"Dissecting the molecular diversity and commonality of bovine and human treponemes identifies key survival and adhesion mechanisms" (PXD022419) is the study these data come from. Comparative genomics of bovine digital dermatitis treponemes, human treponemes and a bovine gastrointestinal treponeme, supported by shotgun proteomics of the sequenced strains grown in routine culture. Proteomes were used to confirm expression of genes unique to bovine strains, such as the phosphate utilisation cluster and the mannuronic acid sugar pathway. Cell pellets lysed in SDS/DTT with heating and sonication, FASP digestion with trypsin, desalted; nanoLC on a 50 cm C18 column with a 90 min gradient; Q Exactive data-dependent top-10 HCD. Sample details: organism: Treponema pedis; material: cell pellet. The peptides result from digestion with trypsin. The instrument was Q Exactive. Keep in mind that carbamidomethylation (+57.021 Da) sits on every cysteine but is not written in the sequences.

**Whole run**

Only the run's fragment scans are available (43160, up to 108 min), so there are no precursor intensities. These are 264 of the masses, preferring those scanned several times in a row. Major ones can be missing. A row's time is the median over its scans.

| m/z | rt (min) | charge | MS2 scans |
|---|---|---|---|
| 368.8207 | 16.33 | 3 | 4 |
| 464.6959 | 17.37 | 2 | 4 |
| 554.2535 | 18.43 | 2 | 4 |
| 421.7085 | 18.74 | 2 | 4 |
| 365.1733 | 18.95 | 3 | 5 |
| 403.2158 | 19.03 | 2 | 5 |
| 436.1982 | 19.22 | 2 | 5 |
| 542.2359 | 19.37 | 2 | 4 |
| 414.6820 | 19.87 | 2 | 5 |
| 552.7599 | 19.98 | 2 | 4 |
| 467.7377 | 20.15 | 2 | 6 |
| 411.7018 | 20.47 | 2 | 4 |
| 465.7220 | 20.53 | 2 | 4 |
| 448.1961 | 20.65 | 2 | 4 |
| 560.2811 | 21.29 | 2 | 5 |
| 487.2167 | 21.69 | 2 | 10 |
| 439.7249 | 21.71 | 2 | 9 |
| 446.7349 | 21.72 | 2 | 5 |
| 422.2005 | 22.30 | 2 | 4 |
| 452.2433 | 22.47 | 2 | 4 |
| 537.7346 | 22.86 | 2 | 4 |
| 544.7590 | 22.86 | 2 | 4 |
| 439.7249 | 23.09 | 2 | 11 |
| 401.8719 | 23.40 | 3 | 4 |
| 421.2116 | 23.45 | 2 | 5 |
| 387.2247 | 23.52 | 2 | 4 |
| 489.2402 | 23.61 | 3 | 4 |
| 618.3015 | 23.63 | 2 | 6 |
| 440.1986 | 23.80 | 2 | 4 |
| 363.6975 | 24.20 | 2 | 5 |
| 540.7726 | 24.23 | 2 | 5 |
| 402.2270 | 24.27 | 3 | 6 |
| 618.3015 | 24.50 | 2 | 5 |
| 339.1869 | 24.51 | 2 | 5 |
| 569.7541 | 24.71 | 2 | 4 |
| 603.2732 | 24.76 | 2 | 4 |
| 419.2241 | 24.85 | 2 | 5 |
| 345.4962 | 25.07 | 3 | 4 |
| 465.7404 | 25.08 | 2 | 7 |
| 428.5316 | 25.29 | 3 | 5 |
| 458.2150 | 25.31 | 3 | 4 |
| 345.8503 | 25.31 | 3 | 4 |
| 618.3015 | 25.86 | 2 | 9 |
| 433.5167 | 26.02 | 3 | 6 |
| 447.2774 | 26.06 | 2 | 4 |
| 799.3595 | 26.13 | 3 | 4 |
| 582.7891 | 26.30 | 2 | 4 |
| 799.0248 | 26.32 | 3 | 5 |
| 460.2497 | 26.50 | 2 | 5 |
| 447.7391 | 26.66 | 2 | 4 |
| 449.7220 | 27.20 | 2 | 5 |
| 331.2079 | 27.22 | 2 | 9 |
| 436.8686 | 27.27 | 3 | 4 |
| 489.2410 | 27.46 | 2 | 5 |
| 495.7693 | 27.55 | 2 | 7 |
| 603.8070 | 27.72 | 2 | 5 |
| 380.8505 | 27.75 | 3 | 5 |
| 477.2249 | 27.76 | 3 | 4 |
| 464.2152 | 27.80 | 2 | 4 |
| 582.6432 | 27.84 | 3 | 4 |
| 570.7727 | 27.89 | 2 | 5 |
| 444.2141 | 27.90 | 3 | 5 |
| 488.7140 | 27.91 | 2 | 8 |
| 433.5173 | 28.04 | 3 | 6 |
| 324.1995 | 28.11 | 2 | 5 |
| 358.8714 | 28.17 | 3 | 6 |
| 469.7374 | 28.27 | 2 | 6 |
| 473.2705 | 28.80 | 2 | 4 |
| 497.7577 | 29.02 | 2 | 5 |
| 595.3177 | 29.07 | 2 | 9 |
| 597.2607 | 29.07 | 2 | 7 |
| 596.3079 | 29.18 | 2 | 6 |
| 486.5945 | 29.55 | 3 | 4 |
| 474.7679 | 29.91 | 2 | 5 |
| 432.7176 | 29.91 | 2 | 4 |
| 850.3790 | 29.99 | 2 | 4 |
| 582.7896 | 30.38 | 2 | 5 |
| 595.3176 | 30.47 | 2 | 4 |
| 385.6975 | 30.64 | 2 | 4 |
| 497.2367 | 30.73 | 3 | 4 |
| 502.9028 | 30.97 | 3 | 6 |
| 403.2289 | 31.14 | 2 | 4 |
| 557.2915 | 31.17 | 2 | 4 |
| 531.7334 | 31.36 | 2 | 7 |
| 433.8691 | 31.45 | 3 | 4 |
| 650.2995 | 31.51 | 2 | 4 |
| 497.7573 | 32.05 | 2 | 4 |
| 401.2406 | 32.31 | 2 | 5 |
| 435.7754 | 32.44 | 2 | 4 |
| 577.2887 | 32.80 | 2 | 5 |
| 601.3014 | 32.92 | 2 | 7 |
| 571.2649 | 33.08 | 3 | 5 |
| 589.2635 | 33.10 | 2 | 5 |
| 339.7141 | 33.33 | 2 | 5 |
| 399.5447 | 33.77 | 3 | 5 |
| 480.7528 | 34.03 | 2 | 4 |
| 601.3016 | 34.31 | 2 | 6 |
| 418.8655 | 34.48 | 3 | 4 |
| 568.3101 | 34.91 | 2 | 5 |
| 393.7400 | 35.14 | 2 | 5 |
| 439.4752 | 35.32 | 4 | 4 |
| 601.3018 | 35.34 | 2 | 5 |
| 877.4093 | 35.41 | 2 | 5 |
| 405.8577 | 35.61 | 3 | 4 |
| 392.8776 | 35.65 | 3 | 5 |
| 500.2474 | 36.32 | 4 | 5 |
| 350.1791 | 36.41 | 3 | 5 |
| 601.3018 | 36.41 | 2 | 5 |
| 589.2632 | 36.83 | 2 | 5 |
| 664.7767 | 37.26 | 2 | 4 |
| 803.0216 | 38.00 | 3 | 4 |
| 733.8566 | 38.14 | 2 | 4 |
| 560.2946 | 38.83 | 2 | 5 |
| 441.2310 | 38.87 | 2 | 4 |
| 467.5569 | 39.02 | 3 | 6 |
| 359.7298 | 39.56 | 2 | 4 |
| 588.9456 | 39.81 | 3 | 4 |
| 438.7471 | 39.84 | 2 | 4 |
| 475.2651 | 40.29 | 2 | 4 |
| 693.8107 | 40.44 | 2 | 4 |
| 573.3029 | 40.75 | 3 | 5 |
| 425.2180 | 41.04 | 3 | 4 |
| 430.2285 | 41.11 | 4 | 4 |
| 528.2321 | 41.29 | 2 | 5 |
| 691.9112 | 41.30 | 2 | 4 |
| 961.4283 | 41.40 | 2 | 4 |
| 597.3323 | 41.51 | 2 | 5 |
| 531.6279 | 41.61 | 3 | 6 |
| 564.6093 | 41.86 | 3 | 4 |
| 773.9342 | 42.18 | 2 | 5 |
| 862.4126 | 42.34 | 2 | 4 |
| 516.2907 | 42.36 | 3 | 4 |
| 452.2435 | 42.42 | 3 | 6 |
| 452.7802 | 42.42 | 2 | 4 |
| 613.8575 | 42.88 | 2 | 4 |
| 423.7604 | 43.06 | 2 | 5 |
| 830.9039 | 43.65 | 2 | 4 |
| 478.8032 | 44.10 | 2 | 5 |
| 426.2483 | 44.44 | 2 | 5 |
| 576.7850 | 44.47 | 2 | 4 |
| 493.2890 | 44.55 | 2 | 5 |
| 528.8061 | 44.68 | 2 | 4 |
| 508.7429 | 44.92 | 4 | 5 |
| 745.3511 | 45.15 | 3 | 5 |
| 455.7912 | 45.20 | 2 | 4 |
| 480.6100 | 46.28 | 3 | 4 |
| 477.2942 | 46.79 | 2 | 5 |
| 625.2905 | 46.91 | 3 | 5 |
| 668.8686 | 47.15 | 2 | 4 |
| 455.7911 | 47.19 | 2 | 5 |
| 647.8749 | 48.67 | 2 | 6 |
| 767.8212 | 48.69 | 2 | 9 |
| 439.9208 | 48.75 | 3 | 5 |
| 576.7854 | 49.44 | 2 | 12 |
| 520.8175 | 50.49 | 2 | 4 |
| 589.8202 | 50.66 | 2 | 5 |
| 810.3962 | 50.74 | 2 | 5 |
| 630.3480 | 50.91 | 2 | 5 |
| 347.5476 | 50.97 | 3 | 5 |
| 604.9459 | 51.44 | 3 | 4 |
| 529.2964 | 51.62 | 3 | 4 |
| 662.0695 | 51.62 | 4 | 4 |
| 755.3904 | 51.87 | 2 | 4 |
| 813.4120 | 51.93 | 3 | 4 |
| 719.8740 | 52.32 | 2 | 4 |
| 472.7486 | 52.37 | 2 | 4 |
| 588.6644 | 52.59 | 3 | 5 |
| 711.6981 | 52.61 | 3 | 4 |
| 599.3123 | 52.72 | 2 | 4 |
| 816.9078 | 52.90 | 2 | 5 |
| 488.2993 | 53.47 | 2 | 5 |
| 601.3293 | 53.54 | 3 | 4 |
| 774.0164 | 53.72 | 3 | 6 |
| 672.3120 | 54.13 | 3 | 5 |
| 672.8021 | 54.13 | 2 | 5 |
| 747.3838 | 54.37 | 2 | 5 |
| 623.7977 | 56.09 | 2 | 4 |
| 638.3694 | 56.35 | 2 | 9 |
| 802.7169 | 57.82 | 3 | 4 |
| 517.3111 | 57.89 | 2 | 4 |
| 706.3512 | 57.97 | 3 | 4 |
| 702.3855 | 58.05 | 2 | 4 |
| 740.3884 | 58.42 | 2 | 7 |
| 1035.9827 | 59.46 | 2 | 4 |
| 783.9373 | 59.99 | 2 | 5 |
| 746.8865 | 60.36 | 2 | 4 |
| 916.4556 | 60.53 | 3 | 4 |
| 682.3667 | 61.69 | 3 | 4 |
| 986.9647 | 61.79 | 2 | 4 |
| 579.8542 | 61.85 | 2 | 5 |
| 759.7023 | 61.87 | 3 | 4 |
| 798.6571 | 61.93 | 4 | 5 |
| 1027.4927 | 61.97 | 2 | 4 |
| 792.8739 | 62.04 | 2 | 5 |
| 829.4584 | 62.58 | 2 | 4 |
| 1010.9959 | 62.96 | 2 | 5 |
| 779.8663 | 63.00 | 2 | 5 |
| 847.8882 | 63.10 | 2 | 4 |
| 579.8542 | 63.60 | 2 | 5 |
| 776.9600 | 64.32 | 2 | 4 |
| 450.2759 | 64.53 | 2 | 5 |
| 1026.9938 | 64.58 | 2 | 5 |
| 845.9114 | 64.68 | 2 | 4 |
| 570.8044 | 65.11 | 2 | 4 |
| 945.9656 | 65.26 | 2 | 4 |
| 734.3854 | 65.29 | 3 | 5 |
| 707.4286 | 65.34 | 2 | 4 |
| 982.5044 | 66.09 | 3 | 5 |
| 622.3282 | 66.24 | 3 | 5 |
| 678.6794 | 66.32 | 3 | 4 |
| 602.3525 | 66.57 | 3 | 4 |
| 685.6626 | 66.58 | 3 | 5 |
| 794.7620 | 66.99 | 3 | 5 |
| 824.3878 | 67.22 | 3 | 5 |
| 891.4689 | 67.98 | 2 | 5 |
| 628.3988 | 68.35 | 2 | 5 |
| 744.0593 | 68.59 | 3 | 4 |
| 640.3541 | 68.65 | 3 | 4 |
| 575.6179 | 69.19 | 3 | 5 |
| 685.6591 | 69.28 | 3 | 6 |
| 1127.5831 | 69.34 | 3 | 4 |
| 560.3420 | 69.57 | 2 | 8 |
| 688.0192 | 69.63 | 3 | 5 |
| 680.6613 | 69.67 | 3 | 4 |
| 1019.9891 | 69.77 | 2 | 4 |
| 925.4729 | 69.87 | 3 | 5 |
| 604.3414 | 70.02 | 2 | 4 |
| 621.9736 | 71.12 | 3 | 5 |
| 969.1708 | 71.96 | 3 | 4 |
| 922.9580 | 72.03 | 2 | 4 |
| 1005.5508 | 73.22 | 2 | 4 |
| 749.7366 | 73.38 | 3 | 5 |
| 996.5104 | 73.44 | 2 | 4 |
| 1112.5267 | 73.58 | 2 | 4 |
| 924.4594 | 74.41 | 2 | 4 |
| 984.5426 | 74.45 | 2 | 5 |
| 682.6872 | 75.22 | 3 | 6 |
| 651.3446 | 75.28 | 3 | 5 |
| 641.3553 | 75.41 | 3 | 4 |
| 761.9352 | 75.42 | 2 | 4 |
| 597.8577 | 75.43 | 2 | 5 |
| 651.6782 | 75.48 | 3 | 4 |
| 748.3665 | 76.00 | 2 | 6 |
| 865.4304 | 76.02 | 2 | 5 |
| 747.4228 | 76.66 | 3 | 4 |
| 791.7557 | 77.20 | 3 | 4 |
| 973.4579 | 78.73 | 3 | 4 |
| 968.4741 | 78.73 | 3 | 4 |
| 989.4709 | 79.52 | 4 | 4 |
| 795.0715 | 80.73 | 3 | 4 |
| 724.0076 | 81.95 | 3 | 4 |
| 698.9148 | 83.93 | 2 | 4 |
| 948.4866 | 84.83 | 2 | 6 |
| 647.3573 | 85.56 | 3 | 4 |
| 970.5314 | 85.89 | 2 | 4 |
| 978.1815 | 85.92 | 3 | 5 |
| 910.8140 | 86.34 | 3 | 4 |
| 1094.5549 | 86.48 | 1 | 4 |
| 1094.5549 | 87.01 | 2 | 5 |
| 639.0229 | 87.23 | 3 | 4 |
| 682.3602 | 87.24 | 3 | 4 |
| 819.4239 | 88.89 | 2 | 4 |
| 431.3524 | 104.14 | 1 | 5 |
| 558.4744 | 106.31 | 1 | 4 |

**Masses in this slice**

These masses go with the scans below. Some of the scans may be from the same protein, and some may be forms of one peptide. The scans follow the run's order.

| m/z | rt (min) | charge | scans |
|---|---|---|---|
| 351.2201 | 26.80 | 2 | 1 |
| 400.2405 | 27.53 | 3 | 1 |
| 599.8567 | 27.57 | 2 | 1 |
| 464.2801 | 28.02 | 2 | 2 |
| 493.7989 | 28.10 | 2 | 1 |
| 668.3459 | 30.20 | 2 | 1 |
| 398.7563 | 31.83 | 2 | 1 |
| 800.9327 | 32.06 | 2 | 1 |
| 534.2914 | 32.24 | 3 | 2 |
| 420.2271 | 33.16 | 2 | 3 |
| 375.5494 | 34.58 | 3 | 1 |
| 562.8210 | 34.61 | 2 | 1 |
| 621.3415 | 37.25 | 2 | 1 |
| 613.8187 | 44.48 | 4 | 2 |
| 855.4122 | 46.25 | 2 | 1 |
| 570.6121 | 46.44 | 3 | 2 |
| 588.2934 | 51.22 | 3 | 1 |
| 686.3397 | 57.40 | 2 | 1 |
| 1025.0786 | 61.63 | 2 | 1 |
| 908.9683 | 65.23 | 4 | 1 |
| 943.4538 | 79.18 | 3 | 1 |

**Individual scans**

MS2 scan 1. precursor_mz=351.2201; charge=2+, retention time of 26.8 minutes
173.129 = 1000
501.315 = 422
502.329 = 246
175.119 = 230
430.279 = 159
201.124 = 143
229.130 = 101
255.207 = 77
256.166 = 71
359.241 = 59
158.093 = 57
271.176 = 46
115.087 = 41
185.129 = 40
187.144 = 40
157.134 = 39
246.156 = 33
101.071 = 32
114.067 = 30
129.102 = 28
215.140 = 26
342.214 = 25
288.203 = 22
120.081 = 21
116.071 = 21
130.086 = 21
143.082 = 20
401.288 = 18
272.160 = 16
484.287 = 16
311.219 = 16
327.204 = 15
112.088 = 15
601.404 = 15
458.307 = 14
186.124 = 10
Assignments: imm. R-NH3 112.088, internal-AA-CO 115.087, internal-AA 143.082, internal-LA-CO 157.134, y1-NH3 158.093, a2 173.129, y1 175.119, internal-LA 185.129, b2 201.124, y2-NH3 229.130, y2 246.156, internal-LAA 256.166, b3 272.160, internal-AAIA 327.204, precursor-H2O++ 342.214, y3 359.241, y4 430.279, y5-NH3 484.287, y5 501.315
Sequence: SLAAIAR (confidence 0.99)
Source protein: Protein-glutamate methylesterase/protein-glutamine glutaminase (cheB, S5ZZZ7, Treponema pedis)

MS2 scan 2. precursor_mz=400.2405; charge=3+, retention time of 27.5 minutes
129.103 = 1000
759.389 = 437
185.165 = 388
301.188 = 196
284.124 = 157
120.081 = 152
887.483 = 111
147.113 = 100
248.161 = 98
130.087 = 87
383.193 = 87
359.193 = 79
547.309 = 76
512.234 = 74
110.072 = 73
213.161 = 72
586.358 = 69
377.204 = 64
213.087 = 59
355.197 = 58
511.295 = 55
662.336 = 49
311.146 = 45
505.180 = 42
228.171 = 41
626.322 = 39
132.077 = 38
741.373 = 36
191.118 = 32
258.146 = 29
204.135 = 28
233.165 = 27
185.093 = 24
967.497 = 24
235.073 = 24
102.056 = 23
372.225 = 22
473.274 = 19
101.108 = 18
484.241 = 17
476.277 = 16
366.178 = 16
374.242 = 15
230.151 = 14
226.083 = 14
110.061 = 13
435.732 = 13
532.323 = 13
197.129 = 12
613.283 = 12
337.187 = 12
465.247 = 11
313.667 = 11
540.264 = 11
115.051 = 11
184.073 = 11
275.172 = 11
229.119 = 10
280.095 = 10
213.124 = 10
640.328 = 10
Assignments: imm. K 101.108, imm. E 102.056, y1-H2O 129.103, y1-NH3 130.087, y1 147.113, a2 185.165, b2 213.161, y2-H2O 230.151, y2 248.161, internal-PDA 284.124, y3-H2O 359.193, y3 377.204, internal-PDAV 383.193, y8-NH3++ 435.732, y4 476.277, internal-PDAVE 512.234, y5 547.309, internal-PDAVET 613.283, y6 662.336, y7-H2O 741.373, y7 759.389, y8 887.483
Sequence: VLVKPDAVETK (confidence 0.99)
Source protein: Co-chaperonin GroES (groES, S5ZRL7, Treponema pedis)
Likely also present: VIITAPGK, charge 2, m/z 399.76; its peaks: y2 204.135, y3 301.188, y4 372.225, y5 473.274, y6 586.358

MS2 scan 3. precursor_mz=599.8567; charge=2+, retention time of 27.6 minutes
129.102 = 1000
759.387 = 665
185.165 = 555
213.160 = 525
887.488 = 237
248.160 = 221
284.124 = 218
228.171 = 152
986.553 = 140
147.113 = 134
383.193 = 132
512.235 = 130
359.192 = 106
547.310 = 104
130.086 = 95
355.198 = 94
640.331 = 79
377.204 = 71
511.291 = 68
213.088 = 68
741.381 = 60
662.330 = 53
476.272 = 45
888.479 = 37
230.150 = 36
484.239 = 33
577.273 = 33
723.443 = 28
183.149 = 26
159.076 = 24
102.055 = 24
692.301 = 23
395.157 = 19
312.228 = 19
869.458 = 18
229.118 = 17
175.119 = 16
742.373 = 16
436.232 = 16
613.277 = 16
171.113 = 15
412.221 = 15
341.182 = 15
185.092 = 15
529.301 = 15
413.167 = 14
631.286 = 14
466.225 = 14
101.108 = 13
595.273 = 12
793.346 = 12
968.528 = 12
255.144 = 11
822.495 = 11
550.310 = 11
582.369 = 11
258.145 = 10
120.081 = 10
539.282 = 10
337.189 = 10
Same neutral mass as scan 2, in a different charge state and at about the same time. The peaks in common include that scan's y1, y2, y3, y4, y5, y6, y7 and y8.
Assignments: imm. K 101.108, imm. E 102.055, y1-H2O 129.102, y1-NH3 130.086, y1 147.113, internal-AV 171.113, internal-PD-CO 185.092, a2 185.165, internal-PD 213.088, b2 213.160, internal-VK 228.171, internal-VE 229.118, y2-H2O 230.150, y2 248.160, internal-PDA 284.124, b3 312.228, internal-KPD 341.182, y3-H2O 359.192, y3 377.204, internal-PDAV 383.193, internal-KPDA 412.221, y4 476.272, internal-PDAVE 512.235, y5-H2O 529.301, y5 547.310, y6 662.330, b7 723.443, y7-H2O 741.381, y7 759.387, y8 887.488, y9 986.553
Sequence: VLVKPDAVETK (confidence 0.99)
Source protein: Co-chaperonin GroES (groES, S5ZRL7, Treponema pedis)

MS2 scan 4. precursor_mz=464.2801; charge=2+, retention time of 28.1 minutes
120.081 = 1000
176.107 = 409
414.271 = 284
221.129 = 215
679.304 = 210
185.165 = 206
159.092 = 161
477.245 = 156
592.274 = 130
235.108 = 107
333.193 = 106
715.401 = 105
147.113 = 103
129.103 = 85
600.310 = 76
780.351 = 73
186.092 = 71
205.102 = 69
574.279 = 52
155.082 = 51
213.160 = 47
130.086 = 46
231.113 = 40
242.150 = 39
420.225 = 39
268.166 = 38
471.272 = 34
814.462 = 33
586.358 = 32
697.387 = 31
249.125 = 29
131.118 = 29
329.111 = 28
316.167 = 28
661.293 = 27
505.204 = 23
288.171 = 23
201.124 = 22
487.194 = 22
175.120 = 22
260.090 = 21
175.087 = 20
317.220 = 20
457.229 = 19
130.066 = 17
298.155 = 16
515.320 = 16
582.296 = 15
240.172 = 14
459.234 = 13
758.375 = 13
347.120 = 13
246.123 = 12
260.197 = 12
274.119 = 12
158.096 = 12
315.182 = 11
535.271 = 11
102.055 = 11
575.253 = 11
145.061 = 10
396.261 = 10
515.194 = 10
Assignments: imm. E 102.055, y1-H2O 129.103, y1-NH3 130.086, y1 147.113, a2 185.165, b2 213.160, y2 260.197, internal-PGL 268.166, y3 317.220, y4-H2O 396.261, y4 414.271, y5 515.320, y6 586.358, y7-H2O 697.387, y7 715.401, y8 814.462
Sequence: IVEATPGLK (confidence 0.99)
Source protein: Protein-glutamate methylesterase/protein-glutamine glutaminase (cheB, S5ZZZ7, Treponema pedis)

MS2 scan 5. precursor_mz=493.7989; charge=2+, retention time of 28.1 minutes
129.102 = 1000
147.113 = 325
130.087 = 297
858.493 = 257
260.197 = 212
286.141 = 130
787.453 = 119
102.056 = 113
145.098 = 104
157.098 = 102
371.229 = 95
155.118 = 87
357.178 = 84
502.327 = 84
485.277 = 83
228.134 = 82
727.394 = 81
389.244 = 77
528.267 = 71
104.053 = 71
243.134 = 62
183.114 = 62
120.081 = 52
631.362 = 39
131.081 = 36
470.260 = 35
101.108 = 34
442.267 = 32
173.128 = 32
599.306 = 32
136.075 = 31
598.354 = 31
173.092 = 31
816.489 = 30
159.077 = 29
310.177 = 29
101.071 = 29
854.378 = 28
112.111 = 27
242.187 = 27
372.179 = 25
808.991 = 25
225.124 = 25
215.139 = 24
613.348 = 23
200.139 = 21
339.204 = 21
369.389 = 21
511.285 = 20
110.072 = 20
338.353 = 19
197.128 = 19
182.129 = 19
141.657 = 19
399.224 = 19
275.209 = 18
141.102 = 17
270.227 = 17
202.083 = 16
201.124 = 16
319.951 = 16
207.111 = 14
Assignments: a1 101.108, imm. E 102.056, y1-H2O 129.102, y1-NH3 130.087, y1 147.113, internal-GV 157.098, b2-H2O 182.129, b2-NH3 183.114, b2 200.139, internal-EI-CO 215.139, internal-EI-H2O 225.124, internal-AGV 228.134, y2-H2O 242.187, internal-EI 243.134, y2 260.197, internal-GVE 286.141, b4-NH3 339.204, internal-AGVE 357.178, y3-H2O 371.229, internal-EIE 372.179, y3 389.244, internal-GVEI 399.224, b5 485.277, y4 502.327, b6 598.354, y5-H2O 613.348, y5 631.362, b7 727.394, y7 787.453, y8 858.493
Sequence: KAGVEIELK (confidence 0.99)
Source protein: Oligopeptide/dipeptide ABC transporter periplasmic peptide-binding protein (TPE_0499, S5ZSD2, Treponema pedis)

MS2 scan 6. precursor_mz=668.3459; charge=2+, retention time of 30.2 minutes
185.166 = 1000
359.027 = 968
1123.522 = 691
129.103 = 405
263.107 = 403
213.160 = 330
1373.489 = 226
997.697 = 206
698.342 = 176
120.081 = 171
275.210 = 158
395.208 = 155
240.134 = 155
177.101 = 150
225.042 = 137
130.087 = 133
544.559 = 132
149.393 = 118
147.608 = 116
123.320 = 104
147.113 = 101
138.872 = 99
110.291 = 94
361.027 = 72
Assignments: -
Sequence: unidentified

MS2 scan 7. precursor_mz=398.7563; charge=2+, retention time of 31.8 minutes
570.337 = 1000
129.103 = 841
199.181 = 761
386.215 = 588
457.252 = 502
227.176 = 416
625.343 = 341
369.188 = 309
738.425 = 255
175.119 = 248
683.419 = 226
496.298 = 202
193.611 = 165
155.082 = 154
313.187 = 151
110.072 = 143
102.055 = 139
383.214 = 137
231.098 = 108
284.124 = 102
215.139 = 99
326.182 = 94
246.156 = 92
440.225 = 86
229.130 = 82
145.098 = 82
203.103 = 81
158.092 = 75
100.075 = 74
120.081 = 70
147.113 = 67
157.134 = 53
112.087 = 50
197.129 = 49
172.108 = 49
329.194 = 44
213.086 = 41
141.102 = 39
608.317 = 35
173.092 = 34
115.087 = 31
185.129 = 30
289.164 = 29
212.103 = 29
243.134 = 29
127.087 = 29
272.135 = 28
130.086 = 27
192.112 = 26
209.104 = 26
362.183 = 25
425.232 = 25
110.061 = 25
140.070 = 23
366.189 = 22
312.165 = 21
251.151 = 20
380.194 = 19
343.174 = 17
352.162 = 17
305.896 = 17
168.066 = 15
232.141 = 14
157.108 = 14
Assignments: imm. R-NH3 112.087, internal-PG-CO 127.087, internal-PG 155.082, y1-H2O 157.108, internal-IA-CO 157.134, y1-NH3 158.092, y1 175.119, internal-IA 185.129, y4++ 193.611, a2 199.181, internal-PGG 212.103, b2 227.176, y5++ 229.130, y2 232.141, y3-NH3 272.135, y3 289.164, y4-NH3 369.188, y4 386.215, y5-NH3 440.225, y5 457.252, y6 570.337, y7 683.419
Sequence: ILIAPGGR (confidence 0.99)
Source protein: Protein-glutamate methylesterase/protein-glutamine glutaminase (cheB, S5ZZZ7, Treponema pedis)

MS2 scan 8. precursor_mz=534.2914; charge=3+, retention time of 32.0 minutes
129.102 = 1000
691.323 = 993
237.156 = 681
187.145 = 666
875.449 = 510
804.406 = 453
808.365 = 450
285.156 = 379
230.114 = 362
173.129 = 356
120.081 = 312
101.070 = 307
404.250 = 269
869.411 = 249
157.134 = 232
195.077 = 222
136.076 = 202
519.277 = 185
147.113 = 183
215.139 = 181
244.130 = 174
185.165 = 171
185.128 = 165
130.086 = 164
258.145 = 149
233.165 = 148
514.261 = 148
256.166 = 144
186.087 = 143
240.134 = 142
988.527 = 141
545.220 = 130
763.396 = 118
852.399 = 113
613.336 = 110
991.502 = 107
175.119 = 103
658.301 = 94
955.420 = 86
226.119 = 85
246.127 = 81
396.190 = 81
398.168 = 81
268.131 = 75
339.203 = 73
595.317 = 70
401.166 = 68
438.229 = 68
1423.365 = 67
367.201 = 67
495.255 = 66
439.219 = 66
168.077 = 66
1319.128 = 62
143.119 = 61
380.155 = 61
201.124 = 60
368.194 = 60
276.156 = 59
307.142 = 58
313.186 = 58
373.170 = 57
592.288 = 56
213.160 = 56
Assignments: imm. Q 101.070, y1-H2O 129.102, y1-NH3 130.086, y1 147.113, b2 230.114, internal-GVV 256.166, y2-H2O 258.145, y2 276.156, internal-QGV 285.156, internal-DKE 373.170, b4-NH3 398.168, internal-IGDD 401.166, y3 404.250, y8++ 438.229, b5 514.261, y4 519.277, b6-H2O 595.317, b6 613.336, y6 691.323, y7 804.406, y8 875.449, y9 988.527
Sequence: TQQGVVIAIGDDKEK (confidence 0.99)
Source protein: Co-chaperonin GroES (groES, S5ZRL7, Treponema pedis)

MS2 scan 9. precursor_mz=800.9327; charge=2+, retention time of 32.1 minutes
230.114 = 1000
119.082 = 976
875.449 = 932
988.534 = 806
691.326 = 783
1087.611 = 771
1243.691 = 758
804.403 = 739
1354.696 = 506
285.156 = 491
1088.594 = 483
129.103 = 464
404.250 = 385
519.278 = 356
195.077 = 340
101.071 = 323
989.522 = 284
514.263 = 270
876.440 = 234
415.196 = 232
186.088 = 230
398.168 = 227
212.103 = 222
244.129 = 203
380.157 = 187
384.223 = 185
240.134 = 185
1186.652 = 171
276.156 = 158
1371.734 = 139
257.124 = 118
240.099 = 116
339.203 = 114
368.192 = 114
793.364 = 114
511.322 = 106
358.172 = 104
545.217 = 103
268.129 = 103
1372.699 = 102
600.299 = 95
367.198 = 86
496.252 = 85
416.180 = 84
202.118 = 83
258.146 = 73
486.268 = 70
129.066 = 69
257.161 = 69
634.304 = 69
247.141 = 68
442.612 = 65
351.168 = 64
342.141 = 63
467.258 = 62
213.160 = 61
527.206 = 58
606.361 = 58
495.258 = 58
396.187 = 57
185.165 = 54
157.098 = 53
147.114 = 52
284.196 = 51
The same neutral mass as scan 8, in a different charge state and at about the same time. Recurring here: that scan's y1, y2, y3, y4, y6, y7, y8 and y9.
Assignments: imm. Q 101.071, y1-H2O 129.103, y1 147.114, internal-GV 157.098, internal-VI-CO 185.165, internal-QG 186.088, a2 202.118, b2-H2O 212.103, internal-VI 213.160, b2 230.114, internal-DK 244.129, internal-QQ 257.124, y2-H2O 258.146, y2 276.156, internal-VIA 284.196, internal-QGV 285.156, b3 358.172, internal-QGVV 384.223, b4-NH3 398.168, y3 404.250, b4 415.196, internal-GDDK 416.180, a5 486.268, b5-H2O 496.252, b5 514.263, y4 519.278, y5 634.304, y6 691.326, y7 804.403, y8 875.449, y9 988.534, y10 1087.611, y12 1243.691, y13 1371.734
Sequence: TQQGVVIAIGDDKEK (confidence 0.99)
Source protein: Co-chaperonin GroES (groES, S5ZRL7, Treponema pedis)

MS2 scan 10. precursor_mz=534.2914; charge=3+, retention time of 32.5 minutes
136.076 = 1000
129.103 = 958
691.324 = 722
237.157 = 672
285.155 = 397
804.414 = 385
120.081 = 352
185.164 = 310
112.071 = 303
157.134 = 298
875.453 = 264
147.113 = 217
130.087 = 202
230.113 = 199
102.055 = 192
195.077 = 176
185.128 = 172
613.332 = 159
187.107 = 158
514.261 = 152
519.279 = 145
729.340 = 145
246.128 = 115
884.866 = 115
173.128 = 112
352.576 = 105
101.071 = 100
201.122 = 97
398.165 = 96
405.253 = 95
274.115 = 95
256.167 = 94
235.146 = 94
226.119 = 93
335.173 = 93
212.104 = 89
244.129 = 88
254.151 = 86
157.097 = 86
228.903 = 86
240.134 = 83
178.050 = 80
The same precursor as scan 8 and at about the same time. The peaks in common include that scan's b2, b5, b6, y1, y4, y6, y7 and y8.
Assignments: imm. Q 101.071, imm. E 102.055, y1-H2O 129.103, y1-NH3 130.087, y1 147.113, b2-H2O 212.104, b2 230.113, internal-GVV 256.167, internal-QGV 285.155, b4-NH3 398.165, b5 514.261, y4 519.279, b6 613.332, y6 691.324, y7 804.414, y8 875.453
Sequence: TQQGVVIAIGDDKEK (confidence 0.99)
Source protein: Co-chaperonin GroES (groES, S5ZRL7, Treponema pedis)

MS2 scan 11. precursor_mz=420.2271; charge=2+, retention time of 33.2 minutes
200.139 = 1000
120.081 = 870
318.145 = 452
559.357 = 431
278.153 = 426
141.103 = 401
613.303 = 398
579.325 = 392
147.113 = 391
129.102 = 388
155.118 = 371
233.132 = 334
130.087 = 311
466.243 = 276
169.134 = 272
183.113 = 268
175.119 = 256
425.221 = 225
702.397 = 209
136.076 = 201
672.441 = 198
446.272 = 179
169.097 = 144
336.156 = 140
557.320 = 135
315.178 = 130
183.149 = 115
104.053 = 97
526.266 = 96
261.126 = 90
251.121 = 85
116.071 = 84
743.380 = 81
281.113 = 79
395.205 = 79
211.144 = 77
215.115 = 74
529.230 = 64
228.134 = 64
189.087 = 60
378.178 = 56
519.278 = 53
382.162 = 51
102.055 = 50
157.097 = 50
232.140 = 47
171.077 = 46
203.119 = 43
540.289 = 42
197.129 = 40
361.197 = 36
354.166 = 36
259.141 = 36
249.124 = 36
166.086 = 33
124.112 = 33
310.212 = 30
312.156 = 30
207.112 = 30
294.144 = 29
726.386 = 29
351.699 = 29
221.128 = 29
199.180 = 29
Assignments: imm. M 104.053, imm. Y 136.076, y1 175.119, b2-CH4SO 197.129, y2-NH3 215.115, y2 232.140, a2 233.132, b2 261.126, b3-CH4SO 310.212, y3-NH3 378.178, y3 395.205, y4 466.243, y5 579.325
Sequence: M(ox)LLAYGR (confidence 0.99)
Source protein: Protein-glutamate methylesterase/protein-glutamine glutaminase (cheB, S5ZZZ7, Treponema pedis)

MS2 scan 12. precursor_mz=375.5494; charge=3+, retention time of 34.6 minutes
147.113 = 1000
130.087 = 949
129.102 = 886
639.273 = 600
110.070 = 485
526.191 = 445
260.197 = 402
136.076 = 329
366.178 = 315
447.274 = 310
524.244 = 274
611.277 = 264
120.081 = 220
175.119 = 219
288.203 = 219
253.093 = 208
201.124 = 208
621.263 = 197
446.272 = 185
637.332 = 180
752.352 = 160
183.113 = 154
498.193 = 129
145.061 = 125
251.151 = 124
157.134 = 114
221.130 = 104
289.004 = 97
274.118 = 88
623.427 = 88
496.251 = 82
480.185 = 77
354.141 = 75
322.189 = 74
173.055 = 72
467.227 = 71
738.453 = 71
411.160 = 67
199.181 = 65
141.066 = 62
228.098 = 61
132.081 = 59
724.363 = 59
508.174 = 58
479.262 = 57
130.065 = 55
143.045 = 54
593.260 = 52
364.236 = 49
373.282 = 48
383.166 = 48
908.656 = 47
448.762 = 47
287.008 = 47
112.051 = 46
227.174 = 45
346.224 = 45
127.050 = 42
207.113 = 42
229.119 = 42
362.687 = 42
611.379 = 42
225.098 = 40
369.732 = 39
Assignments: imm. H 110.070, y1-H2O 129.102, y1-NH3 130.087, y1 147.113, a2 201.124, b2 229.119, y2 260.197, internal-TDH 354.141, internal-HLI 364.236, internal-DHL 366.178, y6++ 369.732, y3 373.282, internal-GTDH 411.160, y8++ 448.762, internal-TDHL 467.227, internal-DHLI 479.262, a6 611.277, b6-H2O 621.263, y5 623.427, b6 639.273, a7 724.363, y6 738.453, b7 752.352
Sequence: IDGTDHLILK (confidence 0.99)
Source protein: Co-chaperonin GroES (groES, S5ZRL7, Treponema pedis)

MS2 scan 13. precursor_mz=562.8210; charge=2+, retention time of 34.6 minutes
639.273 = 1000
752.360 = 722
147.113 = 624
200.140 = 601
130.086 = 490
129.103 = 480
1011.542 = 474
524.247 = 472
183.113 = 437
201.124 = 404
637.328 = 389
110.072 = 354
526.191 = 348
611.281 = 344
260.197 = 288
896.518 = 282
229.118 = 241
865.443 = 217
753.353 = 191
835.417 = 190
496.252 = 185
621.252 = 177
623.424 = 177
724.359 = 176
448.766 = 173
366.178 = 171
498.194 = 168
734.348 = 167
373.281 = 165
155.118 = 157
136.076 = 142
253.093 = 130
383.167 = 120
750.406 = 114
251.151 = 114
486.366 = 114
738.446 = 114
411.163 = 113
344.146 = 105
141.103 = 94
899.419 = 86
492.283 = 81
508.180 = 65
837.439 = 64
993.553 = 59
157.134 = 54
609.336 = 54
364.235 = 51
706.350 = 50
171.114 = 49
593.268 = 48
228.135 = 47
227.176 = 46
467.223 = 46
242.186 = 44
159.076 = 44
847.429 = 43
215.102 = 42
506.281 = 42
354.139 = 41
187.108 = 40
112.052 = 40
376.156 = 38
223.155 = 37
Same neutral mass as scan 12, in a different charge state and at about the same time. Shared peaks include scan 12's b6, b7, y1, y2, y3, y5, y6 and y8++.
Assignments: imm. H 110.072, y1-H2O 129.103, y1-NH3 130.086, y1 147.113, internal-GT 159.076, a2 201.124, internal-HL-CO 223.155, internal-LI 227.176, b2 229.118, y2-H2O 242.186, internal-HL 251.151, internal-DH 253.093, y2 260.197, internal-TDH 354.139, internal-HLI 364.235, internal-DHL 366.178, y3 373.281, internal-GTDH 411.163, y8++ 448.766, internal-TDHL 467.223, y4 486.366, y9++ 506.281, a6 611.281, y5 623.424, b6 639.273, a7 724.359, b7-H2O 734.348, y6 738.446, b7 752.360, b8-H2O 847.429, b8 865.443, y8 896.518, y9 1011.542
Sequence: IDGTDHLILK (confidence 0.99)
Source protein: Co-chaperonin GroES (groES, S5ZRL7, Treponema pedis)

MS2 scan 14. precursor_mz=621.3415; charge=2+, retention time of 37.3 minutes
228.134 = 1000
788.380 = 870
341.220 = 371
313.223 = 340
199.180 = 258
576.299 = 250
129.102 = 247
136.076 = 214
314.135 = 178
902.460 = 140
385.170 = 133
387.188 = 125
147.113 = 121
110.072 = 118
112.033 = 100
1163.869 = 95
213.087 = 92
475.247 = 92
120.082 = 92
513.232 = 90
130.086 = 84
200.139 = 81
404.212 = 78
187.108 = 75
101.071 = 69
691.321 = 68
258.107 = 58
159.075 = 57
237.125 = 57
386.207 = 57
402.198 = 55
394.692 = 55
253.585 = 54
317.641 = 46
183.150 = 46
Assignments: imm. Q 101.071, y1-H2O 129.102, y1-NH3 130.086, y1 147.113, a3 200.139, internal-PD 213.087, b3 228.134, internal-QE 258.107, a4 313.223, internal-PDT 314.135, b4 341.220, internal-PDTA 385.170, y3-H2O 386.207, y3-NH3 387.188, y7++ 394.692, y3 404.212, y4 475.247, internal-PDTAQ 513.232, y5 576.299, y6 691.321, y7 788.380
Sequence: GGIIIPDTAQEK (confidence 0.99)
Source protein: Co-chaperonin GroES (groES, S5ZRL7, Treponema pedis)

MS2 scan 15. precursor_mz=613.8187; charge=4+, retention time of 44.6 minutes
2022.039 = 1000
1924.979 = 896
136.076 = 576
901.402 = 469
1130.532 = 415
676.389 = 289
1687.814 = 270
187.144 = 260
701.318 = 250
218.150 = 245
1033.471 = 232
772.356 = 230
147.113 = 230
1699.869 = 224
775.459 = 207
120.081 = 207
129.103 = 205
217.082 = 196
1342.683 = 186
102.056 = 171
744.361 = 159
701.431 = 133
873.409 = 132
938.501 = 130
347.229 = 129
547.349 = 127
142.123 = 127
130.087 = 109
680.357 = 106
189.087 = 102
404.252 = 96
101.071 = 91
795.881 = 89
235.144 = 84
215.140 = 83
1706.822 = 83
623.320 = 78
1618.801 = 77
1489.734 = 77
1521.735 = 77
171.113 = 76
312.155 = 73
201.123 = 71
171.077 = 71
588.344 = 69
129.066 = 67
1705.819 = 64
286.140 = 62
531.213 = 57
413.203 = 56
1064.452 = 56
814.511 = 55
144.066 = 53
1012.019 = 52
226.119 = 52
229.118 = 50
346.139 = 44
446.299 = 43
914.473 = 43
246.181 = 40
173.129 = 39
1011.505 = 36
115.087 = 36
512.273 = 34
Assignments: imm. Q 101.071, imm. E 102.056, imm. F 120.081, y1-H2O 129.103, y1-NH3 130.087, y1 147.113, a2 187.144, y2-NH3 201.123, b2 215.140, y2 218.150, internal-ADV 286.140, b3-H2O 312.155, y4 404.252, b4-H2O 413.203, y12-NH3++ 623.320, y6 680.357, b15-NH3++ 772.356, y17++ 914.473, y19++ 1011.505, y16 1699.869, y18 1924.979, y19 2022.039
Sequence: ITDTPPQSGHRPSADVLFESVAK (confidence 0.90)
Source protein: Protein-glutamate methylesterase/protein-glutamine glutaminase (cheB, S5ZZZ7, Treponema pedis)

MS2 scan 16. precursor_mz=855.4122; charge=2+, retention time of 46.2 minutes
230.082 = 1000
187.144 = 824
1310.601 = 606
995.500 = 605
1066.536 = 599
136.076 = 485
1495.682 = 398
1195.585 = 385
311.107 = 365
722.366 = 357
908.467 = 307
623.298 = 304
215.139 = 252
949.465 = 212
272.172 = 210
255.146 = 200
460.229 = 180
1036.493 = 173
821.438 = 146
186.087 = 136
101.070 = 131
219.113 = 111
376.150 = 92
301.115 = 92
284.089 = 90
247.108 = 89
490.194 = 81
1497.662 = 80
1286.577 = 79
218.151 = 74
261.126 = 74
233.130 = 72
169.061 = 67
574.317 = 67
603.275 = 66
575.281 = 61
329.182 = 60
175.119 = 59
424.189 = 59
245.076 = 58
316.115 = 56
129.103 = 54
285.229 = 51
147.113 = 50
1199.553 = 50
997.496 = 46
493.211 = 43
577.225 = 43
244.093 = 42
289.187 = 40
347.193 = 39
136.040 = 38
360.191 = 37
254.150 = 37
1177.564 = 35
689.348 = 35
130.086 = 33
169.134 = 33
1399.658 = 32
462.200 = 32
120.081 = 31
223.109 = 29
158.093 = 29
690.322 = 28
Assignments: imm. Q 101.070, imm. Y 136.076, y1-NH3 158.093, y1 175.119, internal-GQ 186.087, a2 187.144, b2 215.139, internal-QD 244.093, internal-DE 245.076, b3-H2O 254.150, y2-NH3 255.146, y2 272.172, internal-GQD 301.115, internal-DEA 316.115, y5 623.298, y6 722.366, y7 821.438, y8 908.467, y9 995.500, y10 1066.536, y11-H2O 1177.564, y11 1195.585, y12 1310.601, y14 1495.682
Sequence: TLGQDEASSVVYGMPR (confidence 0.99)
Source protein: Protein-glutamate methylesterase/protein-glutamine glutaminase (cheB, S5ZZZ7, Treponema pedis)
Likely also present: YM(ox)LSYSPYDNIEAK, charge 2, m/z 855.39; its peaks: y1 147.113, y2 218.151, b2 311.107, y3 347.193, b3 424.189, y5 574.317, y6 689.348, y8 949.465, y9 1036.493, y10 1199.553

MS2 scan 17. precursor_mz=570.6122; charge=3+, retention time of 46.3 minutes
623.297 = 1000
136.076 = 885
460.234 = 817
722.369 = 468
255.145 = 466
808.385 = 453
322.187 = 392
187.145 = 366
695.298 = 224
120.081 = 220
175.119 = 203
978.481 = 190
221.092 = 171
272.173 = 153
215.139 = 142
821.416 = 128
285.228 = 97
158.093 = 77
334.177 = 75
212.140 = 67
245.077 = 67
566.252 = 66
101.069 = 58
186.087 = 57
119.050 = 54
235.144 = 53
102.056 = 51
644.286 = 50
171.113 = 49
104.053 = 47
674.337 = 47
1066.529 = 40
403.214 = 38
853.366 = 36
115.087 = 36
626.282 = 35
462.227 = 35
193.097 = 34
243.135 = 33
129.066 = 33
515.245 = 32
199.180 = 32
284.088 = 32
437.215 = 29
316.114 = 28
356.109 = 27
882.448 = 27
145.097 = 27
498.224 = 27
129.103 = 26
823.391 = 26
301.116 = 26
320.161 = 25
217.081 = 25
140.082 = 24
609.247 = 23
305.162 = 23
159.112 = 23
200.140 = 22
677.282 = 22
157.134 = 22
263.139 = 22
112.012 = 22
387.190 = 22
The same neutral mass as scan 16, at another charge and at about the same time. Shared peaks include that scan's b2, y1, y2, y5, y6 and y10.
Assignments: imm. Q 101.069, imm. E 102.056, imm. M 104.053, imm. Y 136.076, y1-NH3 158.093, internal-LG 171.113, y1 175.119, internal-GQ 186.087, a2 187.145, b2 215.139, internal-DE-CO 217.081, internal-VY-CO 235.144, internal-DE 245.077, y2-NH3 255.145, internal-VY 263.139, y2 272.173, internal-GQD 301.116, internal-DEA 316.114, internal-VYG 320.161, y3 403.214, y4 460.234, b5-NH3 498.224, b5 515.245, y5 623.297, b6-H2O 626.282, b6 644.286, y6 722.369, y9-NH3 978.481, y10 1066.529
Sequence: TLGQDEASSVVYGMPR (confidence 0.99)
Source protein: Protein-glutamate methylesterase/protein-glutamine glutaminase (cheB, S5ZZZ7, Treponema pedis)
Likely also present: YGIIEEDFR, charge 2, m/z 571.28; its peaks: b2 221.092, y2 322.187, b3 334.177, y3 437.215, y5 695.298, y6 808.385

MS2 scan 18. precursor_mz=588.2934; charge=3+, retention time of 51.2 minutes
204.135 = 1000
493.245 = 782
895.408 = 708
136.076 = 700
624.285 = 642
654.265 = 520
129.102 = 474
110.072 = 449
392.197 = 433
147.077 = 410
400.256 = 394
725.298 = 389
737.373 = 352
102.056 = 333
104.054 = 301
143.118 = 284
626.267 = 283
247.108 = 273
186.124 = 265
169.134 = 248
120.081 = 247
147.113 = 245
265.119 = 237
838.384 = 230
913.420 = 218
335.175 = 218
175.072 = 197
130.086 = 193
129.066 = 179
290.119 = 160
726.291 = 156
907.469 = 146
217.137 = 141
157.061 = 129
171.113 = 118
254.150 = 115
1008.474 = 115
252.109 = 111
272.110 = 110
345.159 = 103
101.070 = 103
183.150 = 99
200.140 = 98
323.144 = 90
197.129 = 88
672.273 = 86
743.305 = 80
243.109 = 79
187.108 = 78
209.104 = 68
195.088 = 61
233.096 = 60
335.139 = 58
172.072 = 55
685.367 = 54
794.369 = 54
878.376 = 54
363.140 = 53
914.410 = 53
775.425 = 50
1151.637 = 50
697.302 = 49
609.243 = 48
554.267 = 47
Assignments: imm. Q 101.070, a1 102.056, imm. M 104.054, imm. H 110.072, y1-H2O 129.102, y1-NH3 130.086, imm. Y 136.076, internal-LG-CO 143.118, y1 147.113, internal-LG 171.113, y2-H2O 186.124, y2-NH3 187.108, y2 204.135, internal-HA 209.104, internal-MT 233.096, internal-QN 243.109, internal-NH 252.109, a2 265.119, internal-MTG 290.119, internal-NHA 323.144, y3 335.175, y4 392.197, y5 493.245, y6 624.285, b5-H2O 654.265, b5 672.273, b6-H2O 725.298, b6-NH3 726.291, y7 737.373, b6 743.305, b7-H2O 838.384, b8-H2O 895.408, y9 907.469, b8 913.420
Sequence: EYQNHALGIIMTGMGK (confidence 0.99)
Source protein: Protein-glutamate methylesterase/protein-glutamine glutaminase (cheB, S5ZZZ7, Treponema pedis)

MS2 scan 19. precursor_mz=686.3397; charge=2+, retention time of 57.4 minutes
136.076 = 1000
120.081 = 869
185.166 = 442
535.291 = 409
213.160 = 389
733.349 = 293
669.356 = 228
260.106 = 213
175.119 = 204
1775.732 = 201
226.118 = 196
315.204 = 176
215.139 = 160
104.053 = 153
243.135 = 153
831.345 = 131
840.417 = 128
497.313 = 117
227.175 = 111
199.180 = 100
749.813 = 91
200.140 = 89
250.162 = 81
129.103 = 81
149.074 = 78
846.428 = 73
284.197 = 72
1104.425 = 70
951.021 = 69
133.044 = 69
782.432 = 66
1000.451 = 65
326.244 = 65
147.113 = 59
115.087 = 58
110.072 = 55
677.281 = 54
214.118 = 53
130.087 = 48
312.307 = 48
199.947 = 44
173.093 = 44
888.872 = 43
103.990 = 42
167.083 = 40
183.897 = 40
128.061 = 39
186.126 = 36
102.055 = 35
Assignments: -
Sequence: no peptide assigned

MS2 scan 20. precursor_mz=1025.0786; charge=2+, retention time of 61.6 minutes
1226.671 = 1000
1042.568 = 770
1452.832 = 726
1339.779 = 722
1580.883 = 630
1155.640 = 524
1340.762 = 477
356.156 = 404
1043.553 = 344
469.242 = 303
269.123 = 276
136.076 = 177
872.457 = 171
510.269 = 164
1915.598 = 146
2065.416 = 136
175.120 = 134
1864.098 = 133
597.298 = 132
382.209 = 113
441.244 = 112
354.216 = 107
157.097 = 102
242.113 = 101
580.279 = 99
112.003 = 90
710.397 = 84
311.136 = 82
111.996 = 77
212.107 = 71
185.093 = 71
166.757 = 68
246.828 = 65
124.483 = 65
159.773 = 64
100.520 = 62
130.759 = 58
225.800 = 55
Assignments: a2 157.097, y1 175.120, b2 185.093, b3 242.113, internal-PGN 269.123, b4 356.156, internal-PGNI 382.209, a5 441.244, b5 469.242, internal-PGNIQ 510.269, b6-NH3 580.279, b6 597.298, b7 710.397, y9 872.457, y11 1042.568, y12 1155.640, y13 1226.671, y14 1339.779, y15 1452.832, y16 1580.883
Sequence: SPGNIQIIAIGISTGGPNALR (confidence 0.99)
Source protein: Protein-glutamate methylesterase/protein-glutamine glutaminase (cheB, S5ZZZ7, Treponema pedis)

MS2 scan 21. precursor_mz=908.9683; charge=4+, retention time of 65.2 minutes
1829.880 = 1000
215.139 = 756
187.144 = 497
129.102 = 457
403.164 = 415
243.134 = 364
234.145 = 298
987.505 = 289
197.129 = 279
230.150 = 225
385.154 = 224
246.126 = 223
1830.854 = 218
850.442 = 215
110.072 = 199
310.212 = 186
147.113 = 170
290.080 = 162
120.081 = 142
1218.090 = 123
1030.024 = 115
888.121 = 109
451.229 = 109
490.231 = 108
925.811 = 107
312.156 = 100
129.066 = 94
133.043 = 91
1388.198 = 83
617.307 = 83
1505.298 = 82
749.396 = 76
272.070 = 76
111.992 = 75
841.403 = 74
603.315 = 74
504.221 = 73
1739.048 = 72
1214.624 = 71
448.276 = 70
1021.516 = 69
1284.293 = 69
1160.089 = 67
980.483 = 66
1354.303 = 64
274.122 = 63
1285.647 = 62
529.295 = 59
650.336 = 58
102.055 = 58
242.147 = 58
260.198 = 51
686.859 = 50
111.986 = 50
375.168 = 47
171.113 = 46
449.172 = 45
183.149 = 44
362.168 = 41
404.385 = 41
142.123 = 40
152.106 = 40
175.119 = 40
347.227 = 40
Assignments: imm. E 102.055, imm. H 110.072, imm. F 120.081, internal-GA 129.066, y1-H2O 129.102, imm. C(cam) 133.043, y1 147.113, internal-LG 171.113, a2 187.144, b2-H2O 197.129, b2 215.139, internal-TK 230.150, y2 234.145, internal-LGA 242.147, internal-IE 243.134, internal-CL-CO 246.126, internal-EC-H2O 272.070, internal-CL 274.122, internal-EC 290.080, b3-H2O 310.212, y3 347.227, internal-VDF 362.168, internal-IEC-H2O 385.154, internal-IEC 403.164, y4 448.276, b5 617.307, y6 650.336, y13++ 686.859, y7 749.396, b7-H2O 841.403, y8 850.442, y9 987.505, y20-NH3++ 1021.516, y20++ 1030.024, y22++ 1160.089, y11 1214.624, y18 1829.880
Sequence: ITIECLELGAVDFITKPSGSESANLHTVSDTLSK (confidence 0.90)
Source protein: Protein-glutamate methylesterase/protein-glutamine glutaminase (cheB, S5ZZZ7, Treponema pedis)

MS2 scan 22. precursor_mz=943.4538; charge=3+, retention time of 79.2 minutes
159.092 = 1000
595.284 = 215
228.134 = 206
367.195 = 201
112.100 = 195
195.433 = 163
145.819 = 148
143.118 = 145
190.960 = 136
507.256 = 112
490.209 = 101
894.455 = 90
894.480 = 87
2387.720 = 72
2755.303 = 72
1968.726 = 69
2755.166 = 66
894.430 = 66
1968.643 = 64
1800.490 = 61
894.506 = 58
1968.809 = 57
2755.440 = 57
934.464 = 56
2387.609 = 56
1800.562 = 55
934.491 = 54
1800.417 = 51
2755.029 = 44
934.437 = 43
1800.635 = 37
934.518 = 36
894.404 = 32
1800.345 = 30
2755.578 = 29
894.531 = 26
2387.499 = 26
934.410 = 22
Assignments: a2 143.118, imm. W 159.092, internal-IN 228.134, y3 367.195, y5 595.284, y8 894.480, y17++ 934.464
Sequence: VAWEMGGVMEQISLSNMASVINNYGK (confidence 0.60) / something unlisted (confidence 0.40)
Source protein: Protein-glutamate methylesterase/protein-glutamine glutaminase (cheB, S5ZZZ7, Treponema pedis), if the peptide is right

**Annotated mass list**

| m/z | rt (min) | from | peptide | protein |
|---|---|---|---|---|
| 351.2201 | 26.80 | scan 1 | SLAAIAR | cheB |
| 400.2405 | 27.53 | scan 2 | VLVKPDAVETK | groES |
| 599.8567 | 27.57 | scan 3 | VLVKPDAVETK | groES |
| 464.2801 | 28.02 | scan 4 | IVEATPGLK | cheB |
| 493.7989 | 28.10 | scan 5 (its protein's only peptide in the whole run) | KAGVEIELK | Oligopeptide/dipeptide ABC transporter periplasmic peptide-binding protein (S5ZSD2) (rests on one peptide) |
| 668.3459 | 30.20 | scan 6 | unassigned | - |
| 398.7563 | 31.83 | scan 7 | ILIAPGGR | cheB |
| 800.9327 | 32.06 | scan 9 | TQQGVVIAIGDDKEK | groES |
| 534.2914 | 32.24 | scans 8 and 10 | TQQGVVIAIGDDKEK | groES |
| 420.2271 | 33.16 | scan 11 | M(ox)LLAYGR | cheB |
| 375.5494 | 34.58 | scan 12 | IDGTDHLILK | groES |
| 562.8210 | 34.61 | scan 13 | IDGTDHLILK | groES |
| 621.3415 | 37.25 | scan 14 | GGIIIPDTAQEK | groES |
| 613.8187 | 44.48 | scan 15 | ITDTPPQSGHRPSADVLFESVAK | cheB |
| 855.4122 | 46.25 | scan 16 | TLGQDEASSVVYGMPR | cheB |
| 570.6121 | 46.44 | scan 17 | TLGQDEASSVVYGMPR | cheB |
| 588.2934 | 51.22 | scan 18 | EYQNHALGIIMTGMGK | cheB |
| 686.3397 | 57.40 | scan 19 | unassigned | - |
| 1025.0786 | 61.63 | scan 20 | SPGNIQIIAIGISTGGPNALR | cheB |
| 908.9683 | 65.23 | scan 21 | ITIECLELGAVDFITKPSGSESANLHTVSDTLSK | cheB |
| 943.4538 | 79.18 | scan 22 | VAWEMGGVMEQISLSNMASVINNYGK (uncertain) | cheB, if the peptide is right |

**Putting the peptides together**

- Scans 1, 4, 7, 11, 15, 16, 17, 18, 20 and 21: 9 peptides of Protein-glutamate methylesterase/protein-glutamine glutaminase (cheB, S5ZZZ7, Treponema pedis). These scans cover residues 22-30, 93-133, 186-206, 260-267, 275-320 and 336-351 of its 380 residues. Scan 22 may belong here too.
- Scans 2, 3, 8, 9, 10, 12, 13 and 14: 4 peptides of Co-chaperonin GroES (groES, S5ZRL7, Treponema pedis). These scans cover residues 10-20, 23-49 and 70-79 of its 88 residues.